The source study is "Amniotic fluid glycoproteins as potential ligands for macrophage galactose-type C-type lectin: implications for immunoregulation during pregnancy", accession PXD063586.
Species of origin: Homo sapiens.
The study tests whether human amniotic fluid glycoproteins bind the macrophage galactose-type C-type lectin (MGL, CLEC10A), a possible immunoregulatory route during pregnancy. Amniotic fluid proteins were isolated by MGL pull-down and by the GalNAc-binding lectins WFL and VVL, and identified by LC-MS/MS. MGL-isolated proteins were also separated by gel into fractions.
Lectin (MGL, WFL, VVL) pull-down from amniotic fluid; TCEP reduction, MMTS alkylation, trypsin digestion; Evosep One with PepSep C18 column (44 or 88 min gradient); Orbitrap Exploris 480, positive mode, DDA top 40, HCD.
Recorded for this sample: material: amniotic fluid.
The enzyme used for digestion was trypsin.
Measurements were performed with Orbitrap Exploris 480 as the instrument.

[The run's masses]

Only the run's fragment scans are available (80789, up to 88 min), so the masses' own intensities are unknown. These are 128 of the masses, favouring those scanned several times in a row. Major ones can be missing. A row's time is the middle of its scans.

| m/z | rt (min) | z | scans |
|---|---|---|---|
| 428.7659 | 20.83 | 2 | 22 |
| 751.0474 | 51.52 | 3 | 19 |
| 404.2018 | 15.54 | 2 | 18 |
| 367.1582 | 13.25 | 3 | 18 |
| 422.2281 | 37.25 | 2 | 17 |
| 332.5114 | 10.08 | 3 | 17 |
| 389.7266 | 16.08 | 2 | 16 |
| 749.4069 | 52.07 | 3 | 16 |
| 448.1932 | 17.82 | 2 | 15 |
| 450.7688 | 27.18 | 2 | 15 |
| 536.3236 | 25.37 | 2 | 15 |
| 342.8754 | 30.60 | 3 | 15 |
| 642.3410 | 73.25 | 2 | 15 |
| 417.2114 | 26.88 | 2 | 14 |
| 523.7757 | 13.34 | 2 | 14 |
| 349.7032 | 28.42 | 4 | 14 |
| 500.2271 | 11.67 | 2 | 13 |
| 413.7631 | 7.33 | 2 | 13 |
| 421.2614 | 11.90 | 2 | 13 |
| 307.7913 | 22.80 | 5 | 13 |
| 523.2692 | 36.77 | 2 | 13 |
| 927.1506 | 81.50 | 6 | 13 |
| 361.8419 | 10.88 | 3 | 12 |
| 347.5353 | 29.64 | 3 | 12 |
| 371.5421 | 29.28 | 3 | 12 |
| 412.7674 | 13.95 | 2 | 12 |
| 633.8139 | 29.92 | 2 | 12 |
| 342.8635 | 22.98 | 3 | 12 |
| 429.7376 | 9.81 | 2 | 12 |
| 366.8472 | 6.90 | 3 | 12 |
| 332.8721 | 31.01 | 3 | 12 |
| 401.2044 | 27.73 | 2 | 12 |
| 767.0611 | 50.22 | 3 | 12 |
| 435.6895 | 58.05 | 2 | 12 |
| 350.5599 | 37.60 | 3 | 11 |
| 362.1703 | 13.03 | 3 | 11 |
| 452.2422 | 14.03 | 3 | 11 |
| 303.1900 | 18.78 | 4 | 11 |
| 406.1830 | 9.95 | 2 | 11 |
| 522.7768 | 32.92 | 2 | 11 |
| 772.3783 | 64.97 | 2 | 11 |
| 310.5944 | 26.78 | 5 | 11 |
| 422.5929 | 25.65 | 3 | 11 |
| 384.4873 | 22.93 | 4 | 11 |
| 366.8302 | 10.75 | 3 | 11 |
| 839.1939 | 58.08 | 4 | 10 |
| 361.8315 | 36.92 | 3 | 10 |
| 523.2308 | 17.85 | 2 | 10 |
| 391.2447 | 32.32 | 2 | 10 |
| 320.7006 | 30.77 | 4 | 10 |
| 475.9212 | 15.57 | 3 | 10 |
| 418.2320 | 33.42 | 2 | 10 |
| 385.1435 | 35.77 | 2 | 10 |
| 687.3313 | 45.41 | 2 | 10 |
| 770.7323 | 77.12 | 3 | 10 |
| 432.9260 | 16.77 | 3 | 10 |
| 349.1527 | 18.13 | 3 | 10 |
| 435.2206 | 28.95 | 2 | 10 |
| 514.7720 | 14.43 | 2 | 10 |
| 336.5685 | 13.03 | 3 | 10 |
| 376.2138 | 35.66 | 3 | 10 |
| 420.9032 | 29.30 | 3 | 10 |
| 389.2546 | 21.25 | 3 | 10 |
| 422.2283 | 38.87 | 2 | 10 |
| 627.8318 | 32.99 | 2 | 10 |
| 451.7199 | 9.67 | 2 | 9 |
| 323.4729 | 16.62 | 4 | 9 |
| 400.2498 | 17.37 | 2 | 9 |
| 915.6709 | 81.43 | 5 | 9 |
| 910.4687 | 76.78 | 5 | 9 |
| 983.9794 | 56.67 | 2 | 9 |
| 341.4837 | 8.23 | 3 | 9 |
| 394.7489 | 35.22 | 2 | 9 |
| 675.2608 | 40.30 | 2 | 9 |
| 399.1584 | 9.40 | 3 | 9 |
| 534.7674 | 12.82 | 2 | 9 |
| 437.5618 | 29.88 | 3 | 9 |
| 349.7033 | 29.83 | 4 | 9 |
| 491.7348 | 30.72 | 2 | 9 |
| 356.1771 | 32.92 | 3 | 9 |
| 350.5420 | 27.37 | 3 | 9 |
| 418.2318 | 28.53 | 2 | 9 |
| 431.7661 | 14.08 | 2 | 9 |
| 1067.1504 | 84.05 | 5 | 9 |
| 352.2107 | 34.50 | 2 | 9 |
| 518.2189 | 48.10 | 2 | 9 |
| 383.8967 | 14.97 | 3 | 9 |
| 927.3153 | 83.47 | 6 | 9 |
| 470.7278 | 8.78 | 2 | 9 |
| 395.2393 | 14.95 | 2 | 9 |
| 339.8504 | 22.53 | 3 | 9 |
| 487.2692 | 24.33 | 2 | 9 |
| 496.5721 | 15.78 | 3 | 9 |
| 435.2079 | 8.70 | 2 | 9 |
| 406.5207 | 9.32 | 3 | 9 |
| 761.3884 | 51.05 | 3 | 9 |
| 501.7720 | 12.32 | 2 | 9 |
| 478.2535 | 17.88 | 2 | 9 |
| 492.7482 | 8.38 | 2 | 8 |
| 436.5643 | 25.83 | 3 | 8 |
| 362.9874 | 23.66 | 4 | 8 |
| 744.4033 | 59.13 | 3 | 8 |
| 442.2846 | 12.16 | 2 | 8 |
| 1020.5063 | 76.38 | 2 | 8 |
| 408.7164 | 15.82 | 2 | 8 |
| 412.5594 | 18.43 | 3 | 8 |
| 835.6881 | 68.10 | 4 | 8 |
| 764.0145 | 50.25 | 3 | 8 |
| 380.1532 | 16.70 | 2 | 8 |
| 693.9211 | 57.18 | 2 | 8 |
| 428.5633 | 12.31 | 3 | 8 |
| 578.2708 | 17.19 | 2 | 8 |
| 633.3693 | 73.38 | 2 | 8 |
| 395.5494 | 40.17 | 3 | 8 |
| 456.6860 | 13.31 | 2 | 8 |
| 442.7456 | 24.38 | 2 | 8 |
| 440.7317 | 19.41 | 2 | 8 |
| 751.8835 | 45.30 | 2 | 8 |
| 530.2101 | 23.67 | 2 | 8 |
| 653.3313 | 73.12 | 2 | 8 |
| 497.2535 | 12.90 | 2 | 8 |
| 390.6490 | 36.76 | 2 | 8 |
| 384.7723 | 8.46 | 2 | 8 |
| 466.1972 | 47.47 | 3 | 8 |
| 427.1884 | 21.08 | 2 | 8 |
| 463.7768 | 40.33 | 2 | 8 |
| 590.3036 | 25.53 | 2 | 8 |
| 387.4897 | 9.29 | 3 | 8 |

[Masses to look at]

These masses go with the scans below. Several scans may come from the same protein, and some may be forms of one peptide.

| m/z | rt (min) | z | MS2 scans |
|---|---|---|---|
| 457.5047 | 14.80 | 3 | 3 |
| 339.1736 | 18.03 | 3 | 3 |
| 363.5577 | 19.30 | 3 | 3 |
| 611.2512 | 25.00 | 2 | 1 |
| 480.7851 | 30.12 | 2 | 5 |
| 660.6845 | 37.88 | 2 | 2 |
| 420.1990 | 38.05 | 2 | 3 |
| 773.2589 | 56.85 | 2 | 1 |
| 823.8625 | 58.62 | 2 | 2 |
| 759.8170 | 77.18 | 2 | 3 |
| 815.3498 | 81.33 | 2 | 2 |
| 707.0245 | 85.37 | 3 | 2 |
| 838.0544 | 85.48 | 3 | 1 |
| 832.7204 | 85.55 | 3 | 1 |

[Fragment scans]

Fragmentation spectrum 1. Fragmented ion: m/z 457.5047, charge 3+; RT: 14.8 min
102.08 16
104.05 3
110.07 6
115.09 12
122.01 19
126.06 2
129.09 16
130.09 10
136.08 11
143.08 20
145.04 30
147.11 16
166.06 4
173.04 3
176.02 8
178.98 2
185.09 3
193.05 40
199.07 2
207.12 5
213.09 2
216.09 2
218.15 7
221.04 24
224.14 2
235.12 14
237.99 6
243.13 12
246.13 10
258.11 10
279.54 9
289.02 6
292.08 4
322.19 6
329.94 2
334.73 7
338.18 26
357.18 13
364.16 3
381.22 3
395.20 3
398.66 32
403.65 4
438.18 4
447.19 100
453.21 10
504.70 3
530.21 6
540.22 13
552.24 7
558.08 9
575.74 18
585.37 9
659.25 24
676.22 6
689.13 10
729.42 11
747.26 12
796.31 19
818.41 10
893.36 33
Shortlist: {"C(mmts)AAADPHEC(mmts)YAK": 0.99}
From: Albumin (ALB, P02768)
Fragment assignments: [(147.11, "y_1"), (218.15, "y_2"), (381.22, "y_3"), (530.21, "y_4"), (659.25, "y_5"), (796.31, "y_6"), (398.66, "y_6²⁺"), (893.36, "y_7"), (447.19, "y_7²⁺"), (504.70, "y_8²⁺"), (540.22, "y_9²⁺"), (575.74, "y_10²⁺"), (221.04, "b_2"), (292.08, "b_3"), (438.18, "y_7-H2O²⁺"), (122.01, "a_1"), (193.05, "a_2"), (115.09, "int AA-CO"), (143.08, "int AA"), (185.09, "int DP-CO"), (207.12, "int PH-CO"), (213.09, "int DP"), (235.12, "int PH"), (258.11, "int AAD"), (364.16, "int PHE"), (676.22, "int PHEC(mmts)Y"), (747.26, "int PHEC(mmts)YA"), (110.07, "imm(H)"), (136.08, "imm(Y)")]

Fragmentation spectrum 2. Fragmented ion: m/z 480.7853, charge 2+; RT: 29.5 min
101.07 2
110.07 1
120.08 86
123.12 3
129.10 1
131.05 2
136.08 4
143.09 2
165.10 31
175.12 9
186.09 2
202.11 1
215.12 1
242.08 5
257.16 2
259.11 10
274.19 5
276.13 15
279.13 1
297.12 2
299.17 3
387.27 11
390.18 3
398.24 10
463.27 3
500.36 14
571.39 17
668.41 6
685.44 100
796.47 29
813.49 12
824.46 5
Shortlist: {"FQNALLVR": 0.50, "FQNALIVR": 0.50}
The I/L forms fit the peaks equally well.
From: Albumin (ALB, P02768)
Fragment assignments, assuming the first: [(175.12, "y_1"), (274.19, "y_2"), (387.27, "y_3"), (500.36, "y_4"), (571.39, "y_5"), (685.44, "y_6"), (813.49, "y_7"), (276.13, "b_2"), (390.18, "b_3"), (257.16, "y_2-NH3"), (668.41, "y_6-NH3"), (796.47, "y_7-NH3"), (259.11, "b_2-NH3"), (186.09, "int NA"), (299.17, "int NAL"), (101.07, "imm(Q)"), (120.08, "imm(F)")]

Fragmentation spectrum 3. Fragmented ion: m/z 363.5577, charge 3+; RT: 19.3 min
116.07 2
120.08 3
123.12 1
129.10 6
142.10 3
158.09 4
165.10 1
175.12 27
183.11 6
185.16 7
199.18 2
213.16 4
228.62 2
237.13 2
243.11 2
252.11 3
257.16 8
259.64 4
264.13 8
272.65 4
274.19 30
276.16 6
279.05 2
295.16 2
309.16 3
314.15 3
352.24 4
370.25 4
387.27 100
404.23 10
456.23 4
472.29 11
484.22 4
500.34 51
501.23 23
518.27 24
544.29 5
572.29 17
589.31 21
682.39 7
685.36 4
Shortlist: {"KFQNALLVR": 0.99}
From: Albumin (ALB, P02768)
Fragment assignments: [(175.12, "y_1"), (274.19, "y_2"), (387.27, "y_3"), (404.23, "b_3"), (518.27, "b_4"), (259.64, "b_4²⁺"), (589.31, "b_5"), (295.16, "b_5²⁺"), (158.09, "y_1-NH3"), (257.16, "y_2-NH3"), (370.25, "y_3-NH3"), (572.29, "b_5-NH3"), (185.16, "int LV-CO"), (213.16, "int LV"), (243.11, "int QN"), (314.15, "int QNA"), (120.08, "imm(F)")]

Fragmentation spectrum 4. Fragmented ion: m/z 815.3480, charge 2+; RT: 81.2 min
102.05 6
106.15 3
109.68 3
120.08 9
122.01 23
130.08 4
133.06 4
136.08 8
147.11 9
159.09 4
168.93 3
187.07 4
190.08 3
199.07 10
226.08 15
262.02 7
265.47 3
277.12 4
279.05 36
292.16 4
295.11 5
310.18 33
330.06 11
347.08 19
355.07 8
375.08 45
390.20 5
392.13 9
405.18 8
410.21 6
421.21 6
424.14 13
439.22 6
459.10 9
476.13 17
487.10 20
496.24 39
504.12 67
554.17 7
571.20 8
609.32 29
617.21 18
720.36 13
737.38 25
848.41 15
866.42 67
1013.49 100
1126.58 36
Shortlist: {"(pyro)-QNC(mmts)ELFEQLGEYK": 0.99}
From: Albumin (ALB, P02768)
Fragment assignments: [(147.11, "y_1"), (310.18, "y_2"), (439.22, "y_3"), (496.24, "y_4"), (609.32, "y_5"), (737.38, "y_6"), (866.42, "y_7"), (1013.49, "y_8"), (1126.58, "y_9"), (226.08, "b_2"), (375.08, "b_3"), (504.12, "b_4"), (617.21, "b_5"), (292.16, "y_2-H2O"), (421.21, "y_3-H2O"), (720.36, "y_6-NH3"), (848.41, "y_7-H2O"), (487.10, "b_4-NH3"), (347.08, "a_3"), (476.13, "a_4"), (187.07, "int GE"), (277.12, "int FE"), (279.05, "int C(mmts)E"), (390.20, "int ELF"), (392.13, "int C(mmts)EL"), (405.18, "int FEQ"), (102.05, "imm(E)"), (120.08, "imm(F)"), (136.08, "imm(Y)")]

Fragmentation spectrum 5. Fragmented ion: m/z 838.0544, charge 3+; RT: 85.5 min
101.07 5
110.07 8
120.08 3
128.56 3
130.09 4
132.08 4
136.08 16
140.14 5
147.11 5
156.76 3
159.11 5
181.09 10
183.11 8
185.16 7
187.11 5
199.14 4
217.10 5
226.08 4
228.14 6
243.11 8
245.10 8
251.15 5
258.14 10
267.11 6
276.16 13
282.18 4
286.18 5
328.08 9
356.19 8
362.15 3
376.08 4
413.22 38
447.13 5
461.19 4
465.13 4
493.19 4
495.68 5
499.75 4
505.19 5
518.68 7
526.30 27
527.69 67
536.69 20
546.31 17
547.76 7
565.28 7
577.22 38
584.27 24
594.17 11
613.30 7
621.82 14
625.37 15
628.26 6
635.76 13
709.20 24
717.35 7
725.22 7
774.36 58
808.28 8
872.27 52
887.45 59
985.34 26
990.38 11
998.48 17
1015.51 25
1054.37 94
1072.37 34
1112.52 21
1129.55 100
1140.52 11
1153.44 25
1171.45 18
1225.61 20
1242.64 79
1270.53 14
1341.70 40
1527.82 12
Shortlist: {"M(ox)PC(mmts)AEDYLSVVLNQLC(mmts)VLHEK": 0.98}
From: Albumin (ALB, P02768)
Fragment assignments: [(147.11, "y_1"), (276.16, "y_2"), (413.22, "y_3"), (526.30, "y_4"), (625.37, "y_5"), (774.36, "y_6"), (887.45, "y_7"), (1015.51, "y_8"), (1129.55, "y_9"), (565.28, "y_9²⁺"), (1242.64, "y_10"), (621.82, "y_10²⁺"), (1341.70, "y_11"), (1527.82, "y_13"), (245.10, "b_2"), (465.13, "b_4"), (594.17, "b_5"), (709.20, "b_6"), (872.27, "b_7"), (985.34, "b_8"), (1072.37, "b_9"), (1171.45, "b_10"), (1270.53, "b_11"), (130.09, "y_1-NH3"), (258.14, "y_2-H2O"), (998.48, "y_8-NH3"), (499.75, "y_8-NH3²⁺"), (1112.52, "y_9-NH3"), (1225.61, "y_10-NH3"), (613.30, "y_10-NH3²⁺"), (376.08, "b_3-H2O"), (1054.37, "b_9-H2O"), (1153.44, "b_10-H2O"), (217.10, "a_2"), (159.11, "int SV-CO"), (187.11, "int SV"), (199.14, "int VV"), (228.14, "int LN"), (243.11, "int NQ"), (251.15, "int LH"), (267.11, "int HE"), (286.18, "int SVV"), (356.19, "int LNQ"), (505.19, "int NQLC(mmts)"), (101.07, "imm(Q)"), (110.07, "imm(H)"), (136.08, "imm(Y)")]

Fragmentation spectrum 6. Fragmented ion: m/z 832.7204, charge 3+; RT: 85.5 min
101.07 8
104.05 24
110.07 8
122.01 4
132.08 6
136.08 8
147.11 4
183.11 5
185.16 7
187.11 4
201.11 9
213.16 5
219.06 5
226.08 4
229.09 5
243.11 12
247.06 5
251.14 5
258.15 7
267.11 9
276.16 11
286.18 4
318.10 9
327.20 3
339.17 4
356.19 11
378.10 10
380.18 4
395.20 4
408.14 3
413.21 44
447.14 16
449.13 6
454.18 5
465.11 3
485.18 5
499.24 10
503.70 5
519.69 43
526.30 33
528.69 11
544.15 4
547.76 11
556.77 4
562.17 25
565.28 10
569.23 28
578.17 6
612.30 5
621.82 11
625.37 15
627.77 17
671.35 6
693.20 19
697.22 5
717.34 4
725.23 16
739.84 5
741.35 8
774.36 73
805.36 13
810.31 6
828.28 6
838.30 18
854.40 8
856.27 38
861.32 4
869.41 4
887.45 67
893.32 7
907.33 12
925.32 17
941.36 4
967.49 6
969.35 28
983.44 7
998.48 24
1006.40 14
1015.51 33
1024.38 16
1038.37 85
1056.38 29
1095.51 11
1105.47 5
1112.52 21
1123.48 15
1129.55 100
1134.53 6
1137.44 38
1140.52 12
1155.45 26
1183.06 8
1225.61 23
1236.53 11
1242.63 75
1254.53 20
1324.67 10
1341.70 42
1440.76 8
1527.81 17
Against scan 5, the neutral mass is about 16.00 Da lighter. Shared peaks include scan 5's y_7, y_8, y_9, y_9²⁺, y_10, y_10²⁺, y_11 and y_13. Moved by the same mass: scan 5's b_4 to 449.13, b_6 to 693.20, b_7 to 856.27, b_8 to 969.35, b_9 to 1056.38.
Shortlist: {"MPC(mmts)AEDYLSVVLNQLC(mmts)VLHEK": 0.99}
From: Albumin (ALB, P02768)
Fragment assignments: [(147.11, "y_1"), (276.16, "y_2"), (413.21, "y_3"), (526.30, "y_4"), (625.37, "y_5"), (774.36, "y_6"), (887.45, "y_7"), (1015.51, "y_8"), (1129.55, "y_9"), (565.28, "y_9²⁺"), (1242.63, "y_10"), (621.82, "y_10²⁺"), (1341.70, "y_11"), (671.35, "y_11²⁺"), (1440.76, "y_12"), (1527.81, "y_13"), (1134.53, "y_19²⁺"), (1183.06, "y_20²⁺"), (378.10, "b_3"), (449.13, "b_4"), (693.20, "b_6"), (856.27, "b_7"), (969.35, "b_8"), (1056.38, "b_9"), (1155.45, "b_10"), (1254.53, "b_11"), (258.15, "y_2-H2O"), (395.20, "y_3-H2O"), (998.48, "y_8-NH3"), (1112.52, "y_9-NH3"), (556.77, "y_9-NH3²⁺"), (1225.61, "y_10-NH3"), (1324.67, "y_11-NH3"), (1038.37, "b_9-H2O"), (1137.44, "b_10-H2O"), (201.11, "a_2"), (828.28, "a_7"), (941.36, "a_8"), (187.11, "int SV"), (213.16, "int VL"), (243.11, "int NQ"), (247.06, "int PC(mmts)"), (267.11, "int HE"), (286.18, "int SVV"), (318.10, "int PC(mmts)A"), (327.20, "int VLN"), (356.19, "int LNQ"), (408.14, "int EDY"), (447.14, "int PC(mmts)AE"), (465.11, "int C(mmts)AED"), (562.17, "int PC(mmts)AED"), (725.23, "int PC(mmts)AEDY"), (101.07, "imm(Q)"), (104.05, "imm(M)"), (110.07, "imm(H)"), (136.08, "imm(Y)")]

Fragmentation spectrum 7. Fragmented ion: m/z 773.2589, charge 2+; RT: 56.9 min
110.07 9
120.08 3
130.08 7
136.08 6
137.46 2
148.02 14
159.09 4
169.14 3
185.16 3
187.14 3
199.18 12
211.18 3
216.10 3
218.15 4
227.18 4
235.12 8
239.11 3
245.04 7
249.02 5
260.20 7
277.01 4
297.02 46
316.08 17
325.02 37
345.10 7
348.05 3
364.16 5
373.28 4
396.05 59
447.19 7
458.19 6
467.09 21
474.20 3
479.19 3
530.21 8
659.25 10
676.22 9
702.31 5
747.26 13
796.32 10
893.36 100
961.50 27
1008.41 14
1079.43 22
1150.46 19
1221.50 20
Relative to scan 1, the neutral mass is about 175.01 Da heavier. Shared peaks include scan 1's y_2, y_4, y_5, y_6, y_7 and y_7²⁺. Shifted by that mass: that scan's b_2 to 396.05 (b_3 here), b_3 to 467.09 (b_4 here).
Shortlist: {"(+26)-C(mmts)C(mmts)AAADPHEC(mmts)YAK": 0.90}
From: Albumin (ALB, P02768)
Fragment assignments: [(218.15, "y_2"), (530.21, "y_4"), (659.25, "y_5"), (796.32, "y_6"), (893.36, "y_7"), (447.19, "y_7²⁺"), (1079.43, "y_9"), (1150.46, "y_10"), (1221.50, "y_11"), (325.02, "b_2"), (396.05, "b_3"), (467.09, "b_4"), (130.08, "y_1-NH3"), (297.02, "a_2"), (235.12, "int PH"), (364.16, "int PHE"), (479.19, "int DPHE"), (747.26, "int PHEC(mmts)YA"), (110.07, "imm(H)"), (136.08, "imm(Y)")]

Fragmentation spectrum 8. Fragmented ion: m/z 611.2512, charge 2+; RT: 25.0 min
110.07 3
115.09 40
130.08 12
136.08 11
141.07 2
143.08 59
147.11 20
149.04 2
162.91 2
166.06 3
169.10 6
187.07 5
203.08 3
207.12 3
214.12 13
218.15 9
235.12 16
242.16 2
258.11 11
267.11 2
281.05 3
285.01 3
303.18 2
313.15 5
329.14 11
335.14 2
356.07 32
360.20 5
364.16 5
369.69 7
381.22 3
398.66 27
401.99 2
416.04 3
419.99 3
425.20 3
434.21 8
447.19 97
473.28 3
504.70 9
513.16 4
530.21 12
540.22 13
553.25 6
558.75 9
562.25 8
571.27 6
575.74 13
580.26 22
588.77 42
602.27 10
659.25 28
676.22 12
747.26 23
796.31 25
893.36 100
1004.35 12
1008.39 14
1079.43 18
Compared with scan 1, the neutral mass is about 149.00 Da lighter. The peaks in common include that scan's y_5, y_6, y_6²⁺, y_7, y_7²⁺, y_8²⁺, y_9²⁺ and y_10²⁺.
Shortlist: {"AAADPHEC(mmts)YAK": 0.90}
From: Albumin (ALB, P02768)
Fragment assignments: [(147.11, "y_1"), (218.15, "y_2"), (381.22, "y_3"), (530.21, "y_4"), (659.25, "y_5"), (796.31, "y_6"), (398.66, "y_6²⁺"), (893.36, "y_7"), (447.19, "y_7²⁺"), (1008.39, "y_8"), (504.70, "y_8²⁺"), (1079.43, "y_9"), (540.22, "y_9²⁺"), (575.74, "y_10²⁺"), (143.08, "b_2"), (214.12, "b_3"), (329.14, "b_4"), (1004.35, "b_9"), (115.09, "a_2"), (187.07, "int AD"), (207.12, "int PH-CO"), (235.12, "int PH"), (258.11, "int AAD"), (267.11, "int HE"), (364.16, "int PHE"), (513.16, "int PHEC(mmts)"), (747.26, "int PHEC(mmts)YA"), (110.07, "imm(H)"), (136.08, "imm(Y)")]

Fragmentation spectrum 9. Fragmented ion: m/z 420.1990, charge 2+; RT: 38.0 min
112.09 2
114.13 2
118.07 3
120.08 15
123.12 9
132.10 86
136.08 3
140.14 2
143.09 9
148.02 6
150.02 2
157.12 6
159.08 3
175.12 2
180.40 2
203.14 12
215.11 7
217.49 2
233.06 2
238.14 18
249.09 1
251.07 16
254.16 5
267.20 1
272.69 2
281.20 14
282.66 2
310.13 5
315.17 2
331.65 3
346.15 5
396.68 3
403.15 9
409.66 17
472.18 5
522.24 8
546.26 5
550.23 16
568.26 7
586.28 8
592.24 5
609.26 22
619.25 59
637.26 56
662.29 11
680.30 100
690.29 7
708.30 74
Shortlist: {"RPC(mmts)FSAL": 0.95}
From: Albumin (ALB, P02768)
Fragment assignments: [(132.10, "y_1"), (203.14, "y_2"), (254.16, "b_2"), (403.15, "b_3"), (550.23, "b_4"), (637.26, "b_5"), (708.30, "b_6"), (619.25, "b_5-H2O"), (310.13, "b_5-H2O²⁺"), (690.29, "b_6-H2O"), (609.26, "a_5"), (680.30, "a_6"), (159.08, "int SA"), (112.09, "imm(R-NH3)"), (120.08, "imm(F)")]

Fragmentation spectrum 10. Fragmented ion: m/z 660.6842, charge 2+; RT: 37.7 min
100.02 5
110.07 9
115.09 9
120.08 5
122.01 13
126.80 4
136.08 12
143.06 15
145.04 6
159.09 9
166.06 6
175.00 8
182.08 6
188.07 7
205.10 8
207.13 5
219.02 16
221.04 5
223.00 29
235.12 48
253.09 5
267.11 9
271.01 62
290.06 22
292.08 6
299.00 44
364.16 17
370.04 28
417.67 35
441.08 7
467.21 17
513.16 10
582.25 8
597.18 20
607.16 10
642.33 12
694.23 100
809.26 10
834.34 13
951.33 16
Shortlist: {"C(mmts)C(mmts)AAADPHEC(mmts)Y": 0.99}
From: Albumin (ALB, P02768)
Fragment assignments: [(182.08, "y_1"), (597.18, "y_4"), (694.23, "y_5"), (809.26, "y_6"), (951.33, "y_8"), (299.00, "b_2"), (370.04, "b_3"), (441.08, "b_4"), (122.01, "a_1"), (271.01, "a_2"), (207.13, "int PH-CO"), (221.04, "int C(mmts)A"), (235.12, "int PH"), (267.11, "int HE"), (292.08, "int C(mmts)AA"), (364.16, "int PHE"), (513.16, "int PHEC(mmts)"), (110.07, "imm(H)"), (136.08, "imm(Y)")]

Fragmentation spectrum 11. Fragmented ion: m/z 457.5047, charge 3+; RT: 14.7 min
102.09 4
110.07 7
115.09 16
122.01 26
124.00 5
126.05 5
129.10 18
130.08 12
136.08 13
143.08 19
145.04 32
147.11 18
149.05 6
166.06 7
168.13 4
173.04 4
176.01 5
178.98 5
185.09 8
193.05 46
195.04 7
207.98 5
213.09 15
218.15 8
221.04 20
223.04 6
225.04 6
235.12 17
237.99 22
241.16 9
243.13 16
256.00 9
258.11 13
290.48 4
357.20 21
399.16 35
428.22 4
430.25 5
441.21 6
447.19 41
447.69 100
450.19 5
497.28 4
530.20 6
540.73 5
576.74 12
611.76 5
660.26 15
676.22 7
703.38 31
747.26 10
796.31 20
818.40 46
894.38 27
The same precursor as scan 1 and at about the same time. Shared peaks include scan 1's b_2, y_1, y_2, y_6 and y_7²⁺.
Shortlist: {"C(mmts)AAADPHEC(mmts)YAK": 0.99}
From: Albumin (ALB, P02768)
Fragment assignments: [(147.11, "y_1"), (218.15, "y_2"), (796.31, "y_6"), (447.19, "y_7²⁺"), (221.04, "b_2"), (129.10, "y_1-H2O"), (130.08, "y_1-NH3"), (122.01, "a_1"), (193.05, "a_2"), (258.11, "int AAD"), (747.26, "int PHEC(mmts)YA"), (110.07, "imm(H)"), (136.08, "imm(Y)")]

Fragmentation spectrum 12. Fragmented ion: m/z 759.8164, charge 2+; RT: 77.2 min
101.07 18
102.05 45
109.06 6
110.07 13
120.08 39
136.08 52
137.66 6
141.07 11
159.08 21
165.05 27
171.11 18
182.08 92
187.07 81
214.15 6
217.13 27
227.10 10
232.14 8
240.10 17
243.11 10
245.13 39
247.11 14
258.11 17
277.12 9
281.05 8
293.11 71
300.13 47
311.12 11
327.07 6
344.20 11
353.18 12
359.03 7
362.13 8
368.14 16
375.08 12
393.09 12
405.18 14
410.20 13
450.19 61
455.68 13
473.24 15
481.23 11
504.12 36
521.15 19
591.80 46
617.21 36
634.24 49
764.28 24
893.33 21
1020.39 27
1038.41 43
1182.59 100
Shortlist: {"QNC(mmts)ELFEQLGEY": 0.99}
From: Albumin (ALB, P02768)
Fragment assignments: [(182.08, "y_1"), (311.12, "y_2"), (368.14, "y_3"), (481.23, "y_4"), (243.11, "b_2"), (521.15, "b_4"), (634.24, "b_5"), (1038.41, "b_8"), (293.11, "y_2-H2O"), (375.08, "b_3-NH3"), (504.12, "b_4-NH3"), (617.21, "b_5-NH3"), (764.28, "b_6-NH3"), (893.33, "b_7-NH3"), (1020.39, "b_8-H2O"), (101.07, "a_1"), (159.08, "int GE-CO"), (171.11, "int LG"), (187.07, "int GE"), (240.10, "int EQ-H2O"), (258.11, "int EQ"), (277.12, "int FE"), (393.09, "int NC(mmts)E"), (405.18, "int FEQ"), (102.05, "imm(E)"), (120.08, "imm(F)"), (136.08, "imm(Y)")]

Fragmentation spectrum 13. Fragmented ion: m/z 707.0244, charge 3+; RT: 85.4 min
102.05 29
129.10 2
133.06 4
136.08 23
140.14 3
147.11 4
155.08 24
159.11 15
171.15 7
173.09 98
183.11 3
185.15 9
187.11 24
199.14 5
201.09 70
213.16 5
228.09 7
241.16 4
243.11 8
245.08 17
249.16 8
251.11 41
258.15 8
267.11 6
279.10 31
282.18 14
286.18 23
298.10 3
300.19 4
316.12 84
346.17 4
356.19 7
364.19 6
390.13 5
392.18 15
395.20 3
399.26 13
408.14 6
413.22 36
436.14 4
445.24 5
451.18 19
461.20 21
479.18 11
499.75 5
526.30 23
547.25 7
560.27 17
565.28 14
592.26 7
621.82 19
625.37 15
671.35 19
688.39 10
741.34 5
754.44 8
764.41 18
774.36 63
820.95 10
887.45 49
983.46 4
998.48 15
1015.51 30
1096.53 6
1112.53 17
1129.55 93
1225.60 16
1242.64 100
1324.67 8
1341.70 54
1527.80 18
Against scan 6, the neutral mass is about 377.09 Da lighter. The peaks in common include that scan's y_8, y_9, y_9²⁺, y_10, y_10²⁺, y_11, y_11²⁺ and y_13. Shifted by that mass: scan 6's b_6 to 316.12 (b_3 here), b_7 to 479.18 (b_4 here), b_8 to 592.26 (b_5 here).
Shortlist: {"AEDYLSVVLNQLC(mmts)VLHEK": 0.99}
From: Albumin (ALB, P02768)
Fragment assignments: [(147.11, "y_1"), (413.22, "y_3"), (526.30, "y_4"), (625.37, "y_5"), (774.36, "y_6"), (887.45, "y_7"), (1015.51, "y_8"), (1129.55, "y_9"), (565.28, "y_9²⁺"), (1242.64, "y_10"), (621.82, "y_10²⁺"), (1341.70, "y_11"), (671.35, "y_11²⁺"), (1527.80, "y_13"), (764.41, "y_13²⁺"), (820.95, "y_14²⁺"), (201.09, "b_2"), (316.12, "b_3"), (479.18, "b_4"), (592.26, "b_5"), (129.10, "y_1-H2O"), (258.15, "y_2-H2O"), (395.20, "y_3-H2O"), (998.48, "y_8-NH3"), (499.75, "y_8-NH3²⁺"), (1112.53, "y_9-NH3"), (1225.60, "y_10-NH3"), (1324.67, "y_11-NH3"), (298.10, "b_3-H2O"), (173.09, "a_2"), (451.18, "a_4"), (159.11, "int SV-CO"), (171.15, "int VV-CO"), (187.11, "int SV"), (199.14, "int VV"), (213.16, "int VL"), (243.11, "int NQ"), (245.08, "int ED"), (267.11, "int HE"), (279.10, "int DY"), (282.18, "int LSV-H2O"), (286.18, "int SVV"), (300.19, "int LSV"), (356.19, "int LNQ"), (364.19, "int YLS"), (390.13, "int EDY-H2O"), (392.18, "int DYL"), (399.26, "int LSVV"), (408.14, "int EDY"), (102.05, "imm(E)"), (136.08, "imm(Y)")]

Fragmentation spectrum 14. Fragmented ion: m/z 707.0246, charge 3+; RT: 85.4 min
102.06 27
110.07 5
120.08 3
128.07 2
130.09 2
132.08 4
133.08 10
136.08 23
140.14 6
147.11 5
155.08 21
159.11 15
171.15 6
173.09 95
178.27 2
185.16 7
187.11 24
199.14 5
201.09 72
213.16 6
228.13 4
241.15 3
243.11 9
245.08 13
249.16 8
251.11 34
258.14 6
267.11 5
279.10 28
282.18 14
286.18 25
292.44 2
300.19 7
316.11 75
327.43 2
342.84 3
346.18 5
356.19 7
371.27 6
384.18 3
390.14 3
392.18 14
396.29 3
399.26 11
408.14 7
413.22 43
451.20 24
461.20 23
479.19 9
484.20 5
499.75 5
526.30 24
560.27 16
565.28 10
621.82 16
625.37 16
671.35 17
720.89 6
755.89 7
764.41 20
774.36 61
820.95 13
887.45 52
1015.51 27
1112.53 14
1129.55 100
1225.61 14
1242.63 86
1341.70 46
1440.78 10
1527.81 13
The same precursor as scan 13 and at about the same time. Shared peaks include scan 13's y_9²⁺, y_10, y_10²⁺, y_11, y_11²⁺, y_13, y_13²⁺ and y_14²⁺.
Shortlist: {"AEDYLSVVLNQLC(mmts)VLHEK": 0.99}
From: Albumin (ALB, P02768)
Fragment assignments: [(147.11, "y_1"), (413.22, "y_3"), (526.30, "y_4"), (625.37, "y_5"), (774.36, "y_6"), (887.45, "y_7"), (1015.51, "y_8"), (1129.55, "y_9"), (565.28, "y_9²⁺"), (1242.63, "y_10"), (621.82, "y_10²⁺"), (1341.70, "y_11"), (671.35, "y_11²⁺"), (1440.78, "y_12"), (720.89, "y_12²⁺"), (1527.81, "y_13"), (764.41, "y_13²⁺"), (820.95, "y_14²⁺"), (201.09, "b_2"), (316.11, "b_3"), (130.09, "y_1-NH3"), (258.14, "y_2-H2O"), (499.75, "y_8-NH3²⁺"), (1112.53, "y_9-NH3"), (1225.61, "y_10-NH3"), (755.89, "y_13-NH3²⁺"), (173.09, "a_2"), (159.11, "int SV-CO"), (171.15, "int VV-CO"), (185.16, "int VL-CO"), (187.11, "int SV"), (199.14, "int VV"), (213.16, "int VL"), (228.13, "int LN"), (243.11, "int NQ"), (245.08, "int ED"), (267.11, "int HE"), (279.10, "int DY"), (282.18, "int LSV-H2O"), (286.18, "int SVV"), (300.19, "int LSV"), (356.19, "int LNQ"), (392.18, "int DYL"), (399.26, "int LSVV"), (408.14, "int EDY"), (102.06, "imm(E)"), (110.07, "imm(H)"), (136.08, "imm(Y)")]

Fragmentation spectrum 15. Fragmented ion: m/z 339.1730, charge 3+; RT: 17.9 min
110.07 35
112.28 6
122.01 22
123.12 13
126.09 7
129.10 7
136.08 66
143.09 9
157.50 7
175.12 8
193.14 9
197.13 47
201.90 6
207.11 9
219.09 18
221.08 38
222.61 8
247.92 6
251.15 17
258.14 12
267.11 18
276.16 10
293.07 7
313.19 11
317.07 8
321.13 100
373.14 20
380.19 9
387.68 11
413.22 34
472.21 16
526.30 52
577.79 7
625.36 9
Against scan 13, this peptide measures about 1103.55 Da lighter. Recurring here: that scan's y_3, y_4 and y_5.
Shortlist: {"QLC(mmts)VLHEK": 0.99}
From: Albumin (ALB, P02768)
Fragment assignments: [(276.16, "y_2"), (413.22, "y_3"), (207.11, "y_3²⁺"), (526.30, "y_4"), (625.36, "y_5"), (313.19, "y_5²⁺"), (387.68, "y_6²⁺"), (129.10, "y_1-H2O"), (258.14, "y_2-H2O"), (373.14, "b_3-H2O"), (472.21, "b_4-H2O"), (380.19, "int LHE"), (110.07, "imm(H)")]

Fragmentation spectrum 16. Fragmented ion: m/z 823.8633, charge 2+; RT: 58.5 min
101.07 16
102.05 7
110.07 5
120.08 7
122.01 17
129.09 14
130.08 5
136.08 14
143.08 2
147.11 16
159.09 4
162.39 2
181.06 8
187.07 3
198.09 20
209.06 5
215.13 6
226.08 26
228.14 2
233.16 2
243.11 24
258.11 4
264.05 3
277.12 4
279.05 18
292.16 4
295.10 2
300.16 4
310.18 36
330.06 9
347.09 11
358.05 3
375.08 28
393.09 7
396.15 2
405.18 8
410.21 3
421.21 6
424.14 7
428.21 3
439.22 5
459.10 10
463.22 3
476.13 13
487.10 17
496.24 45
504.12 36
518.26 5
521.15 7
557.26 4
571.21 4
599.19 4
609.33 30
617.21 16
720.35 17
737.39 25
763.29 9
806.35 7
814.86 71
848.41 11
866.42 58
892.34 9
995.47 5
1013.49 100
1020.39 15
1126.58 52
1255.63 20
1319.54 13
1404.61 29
Compared with scan 4, the neutral mass is about 17.03 Da heavier. The peaks in common include scan 4's y_2, y_3, y_4, y_5, y_6, y_7, y_8 and y_9. Shifted by that mass: that scan's b_2 to 243.11, b_4 to 521.15.
Shortlist: {"QNC(mmts)ELFEQLGEYK": 0.99}
From: Albumin (ALB, P02768)
Fragment assignments: [(147.11, "y_1"), (310.18, "y_2"), (439.22, "y_3"), (496.24, "y_4"), (609.33, "y_5"), (737.39, "y_6"), (866.42, "y_7"), (1013.49, "y_8"), (1126.58, "y_9"), (1255.63, "y_10"), (1404.61, "y_11"), (243.11, "b_2"), (521.15, "b_4"), (130.08, "y_1-NH3"), (292.16, "y_2-H2O"), (421.21, "y_3-H2O"), (720.35, "y_6-NH3"), (848.41, "y_7-H2O"), (995.47, "y_8-H2O"), (226.08, "b_2-NH3"), (375.08, "b_3-NH3"), (504.12, "b_4-NH3"), (617.21, "b_5-NH3"), (763.29, "b_6-H2O"), (892.34, "b_7-H2O"), (1020.39, "b_8-H2O"), (1319.54, "b_11-H2O"), (101.07, "a_1"), (814.86, "p-H2O²⁺"), (187.07, "int GE"), (258.11, "int EQ"), (264.05, "int NC(mmts)"), (277.12, "int FE"), (279.05, "int C(mmts)E"), (300.16, "int LGE"), (393.09, "int NC(mmts)E"), (405.18, "int FEQ"), (428.21, "int EQLG"), (463.22, "int LGEY"), (518.26, "int LFEQ"), (120.08, "imm(F)"), (136.08, "imm(Y)")]

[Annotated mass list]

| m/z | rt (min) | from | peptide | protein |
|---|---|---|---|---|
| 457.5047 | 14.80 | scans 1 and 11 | C(mmts)AAADPHEC(mmts)YAK | ALB |
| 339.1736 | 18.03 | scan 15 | QLC(mmts)VLHEK | ALB |
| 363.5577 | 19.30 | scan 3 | KFQNALLVR | ALB |
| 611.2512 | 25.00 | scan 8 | AAADPHEC(mmts)YAK | ALB |
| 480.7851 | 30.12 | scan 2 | FQNALLVR (I or L uncertain) | ALB |
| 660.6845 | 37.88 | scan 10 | C(mmts)C(mmts)AAADPHEC(mmts)Y | ALB |
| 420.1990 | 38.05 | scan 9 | RPC(mmts)FSAL | ALB |
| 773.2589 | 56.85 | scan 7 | (+26)-C(mmts)C(mmts)AAADPHEC(mmts)YAK | ALB |
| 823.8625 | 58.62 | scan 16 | QNC(mmts)ELFEQLGEYK | ALB |
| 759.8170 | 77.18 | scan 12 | QNC(mmts)ELFEQLGEY | ALB |
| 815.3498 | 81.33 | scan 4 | (pyro)-QNC(mmts)ELFEQLGEYK | ALB |
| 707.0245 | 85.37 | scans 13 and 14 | AEDYLSVVLNQLC(mmts)VLHEK | ALB |
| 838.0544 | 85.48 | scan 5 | M(ox)PC(mmts)AEDYLSVVLNQLC(mmts)VLHEK | ALB |
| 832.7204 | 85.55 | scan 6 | MPC(mmts)AEDYLSVVLNQLC(mmts)VLHEK | ALB |

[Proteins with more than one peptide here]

- Scans 1, 2, 3, 4, 5, 6, 7, 8, 9, 10, 11, 12, 13, 14, 15 and 16: 12 peptides of Albumin (ALB, P02768). These scans cover residues 384-396, 414-434, 470-490 and 509-515 of its 609 residues.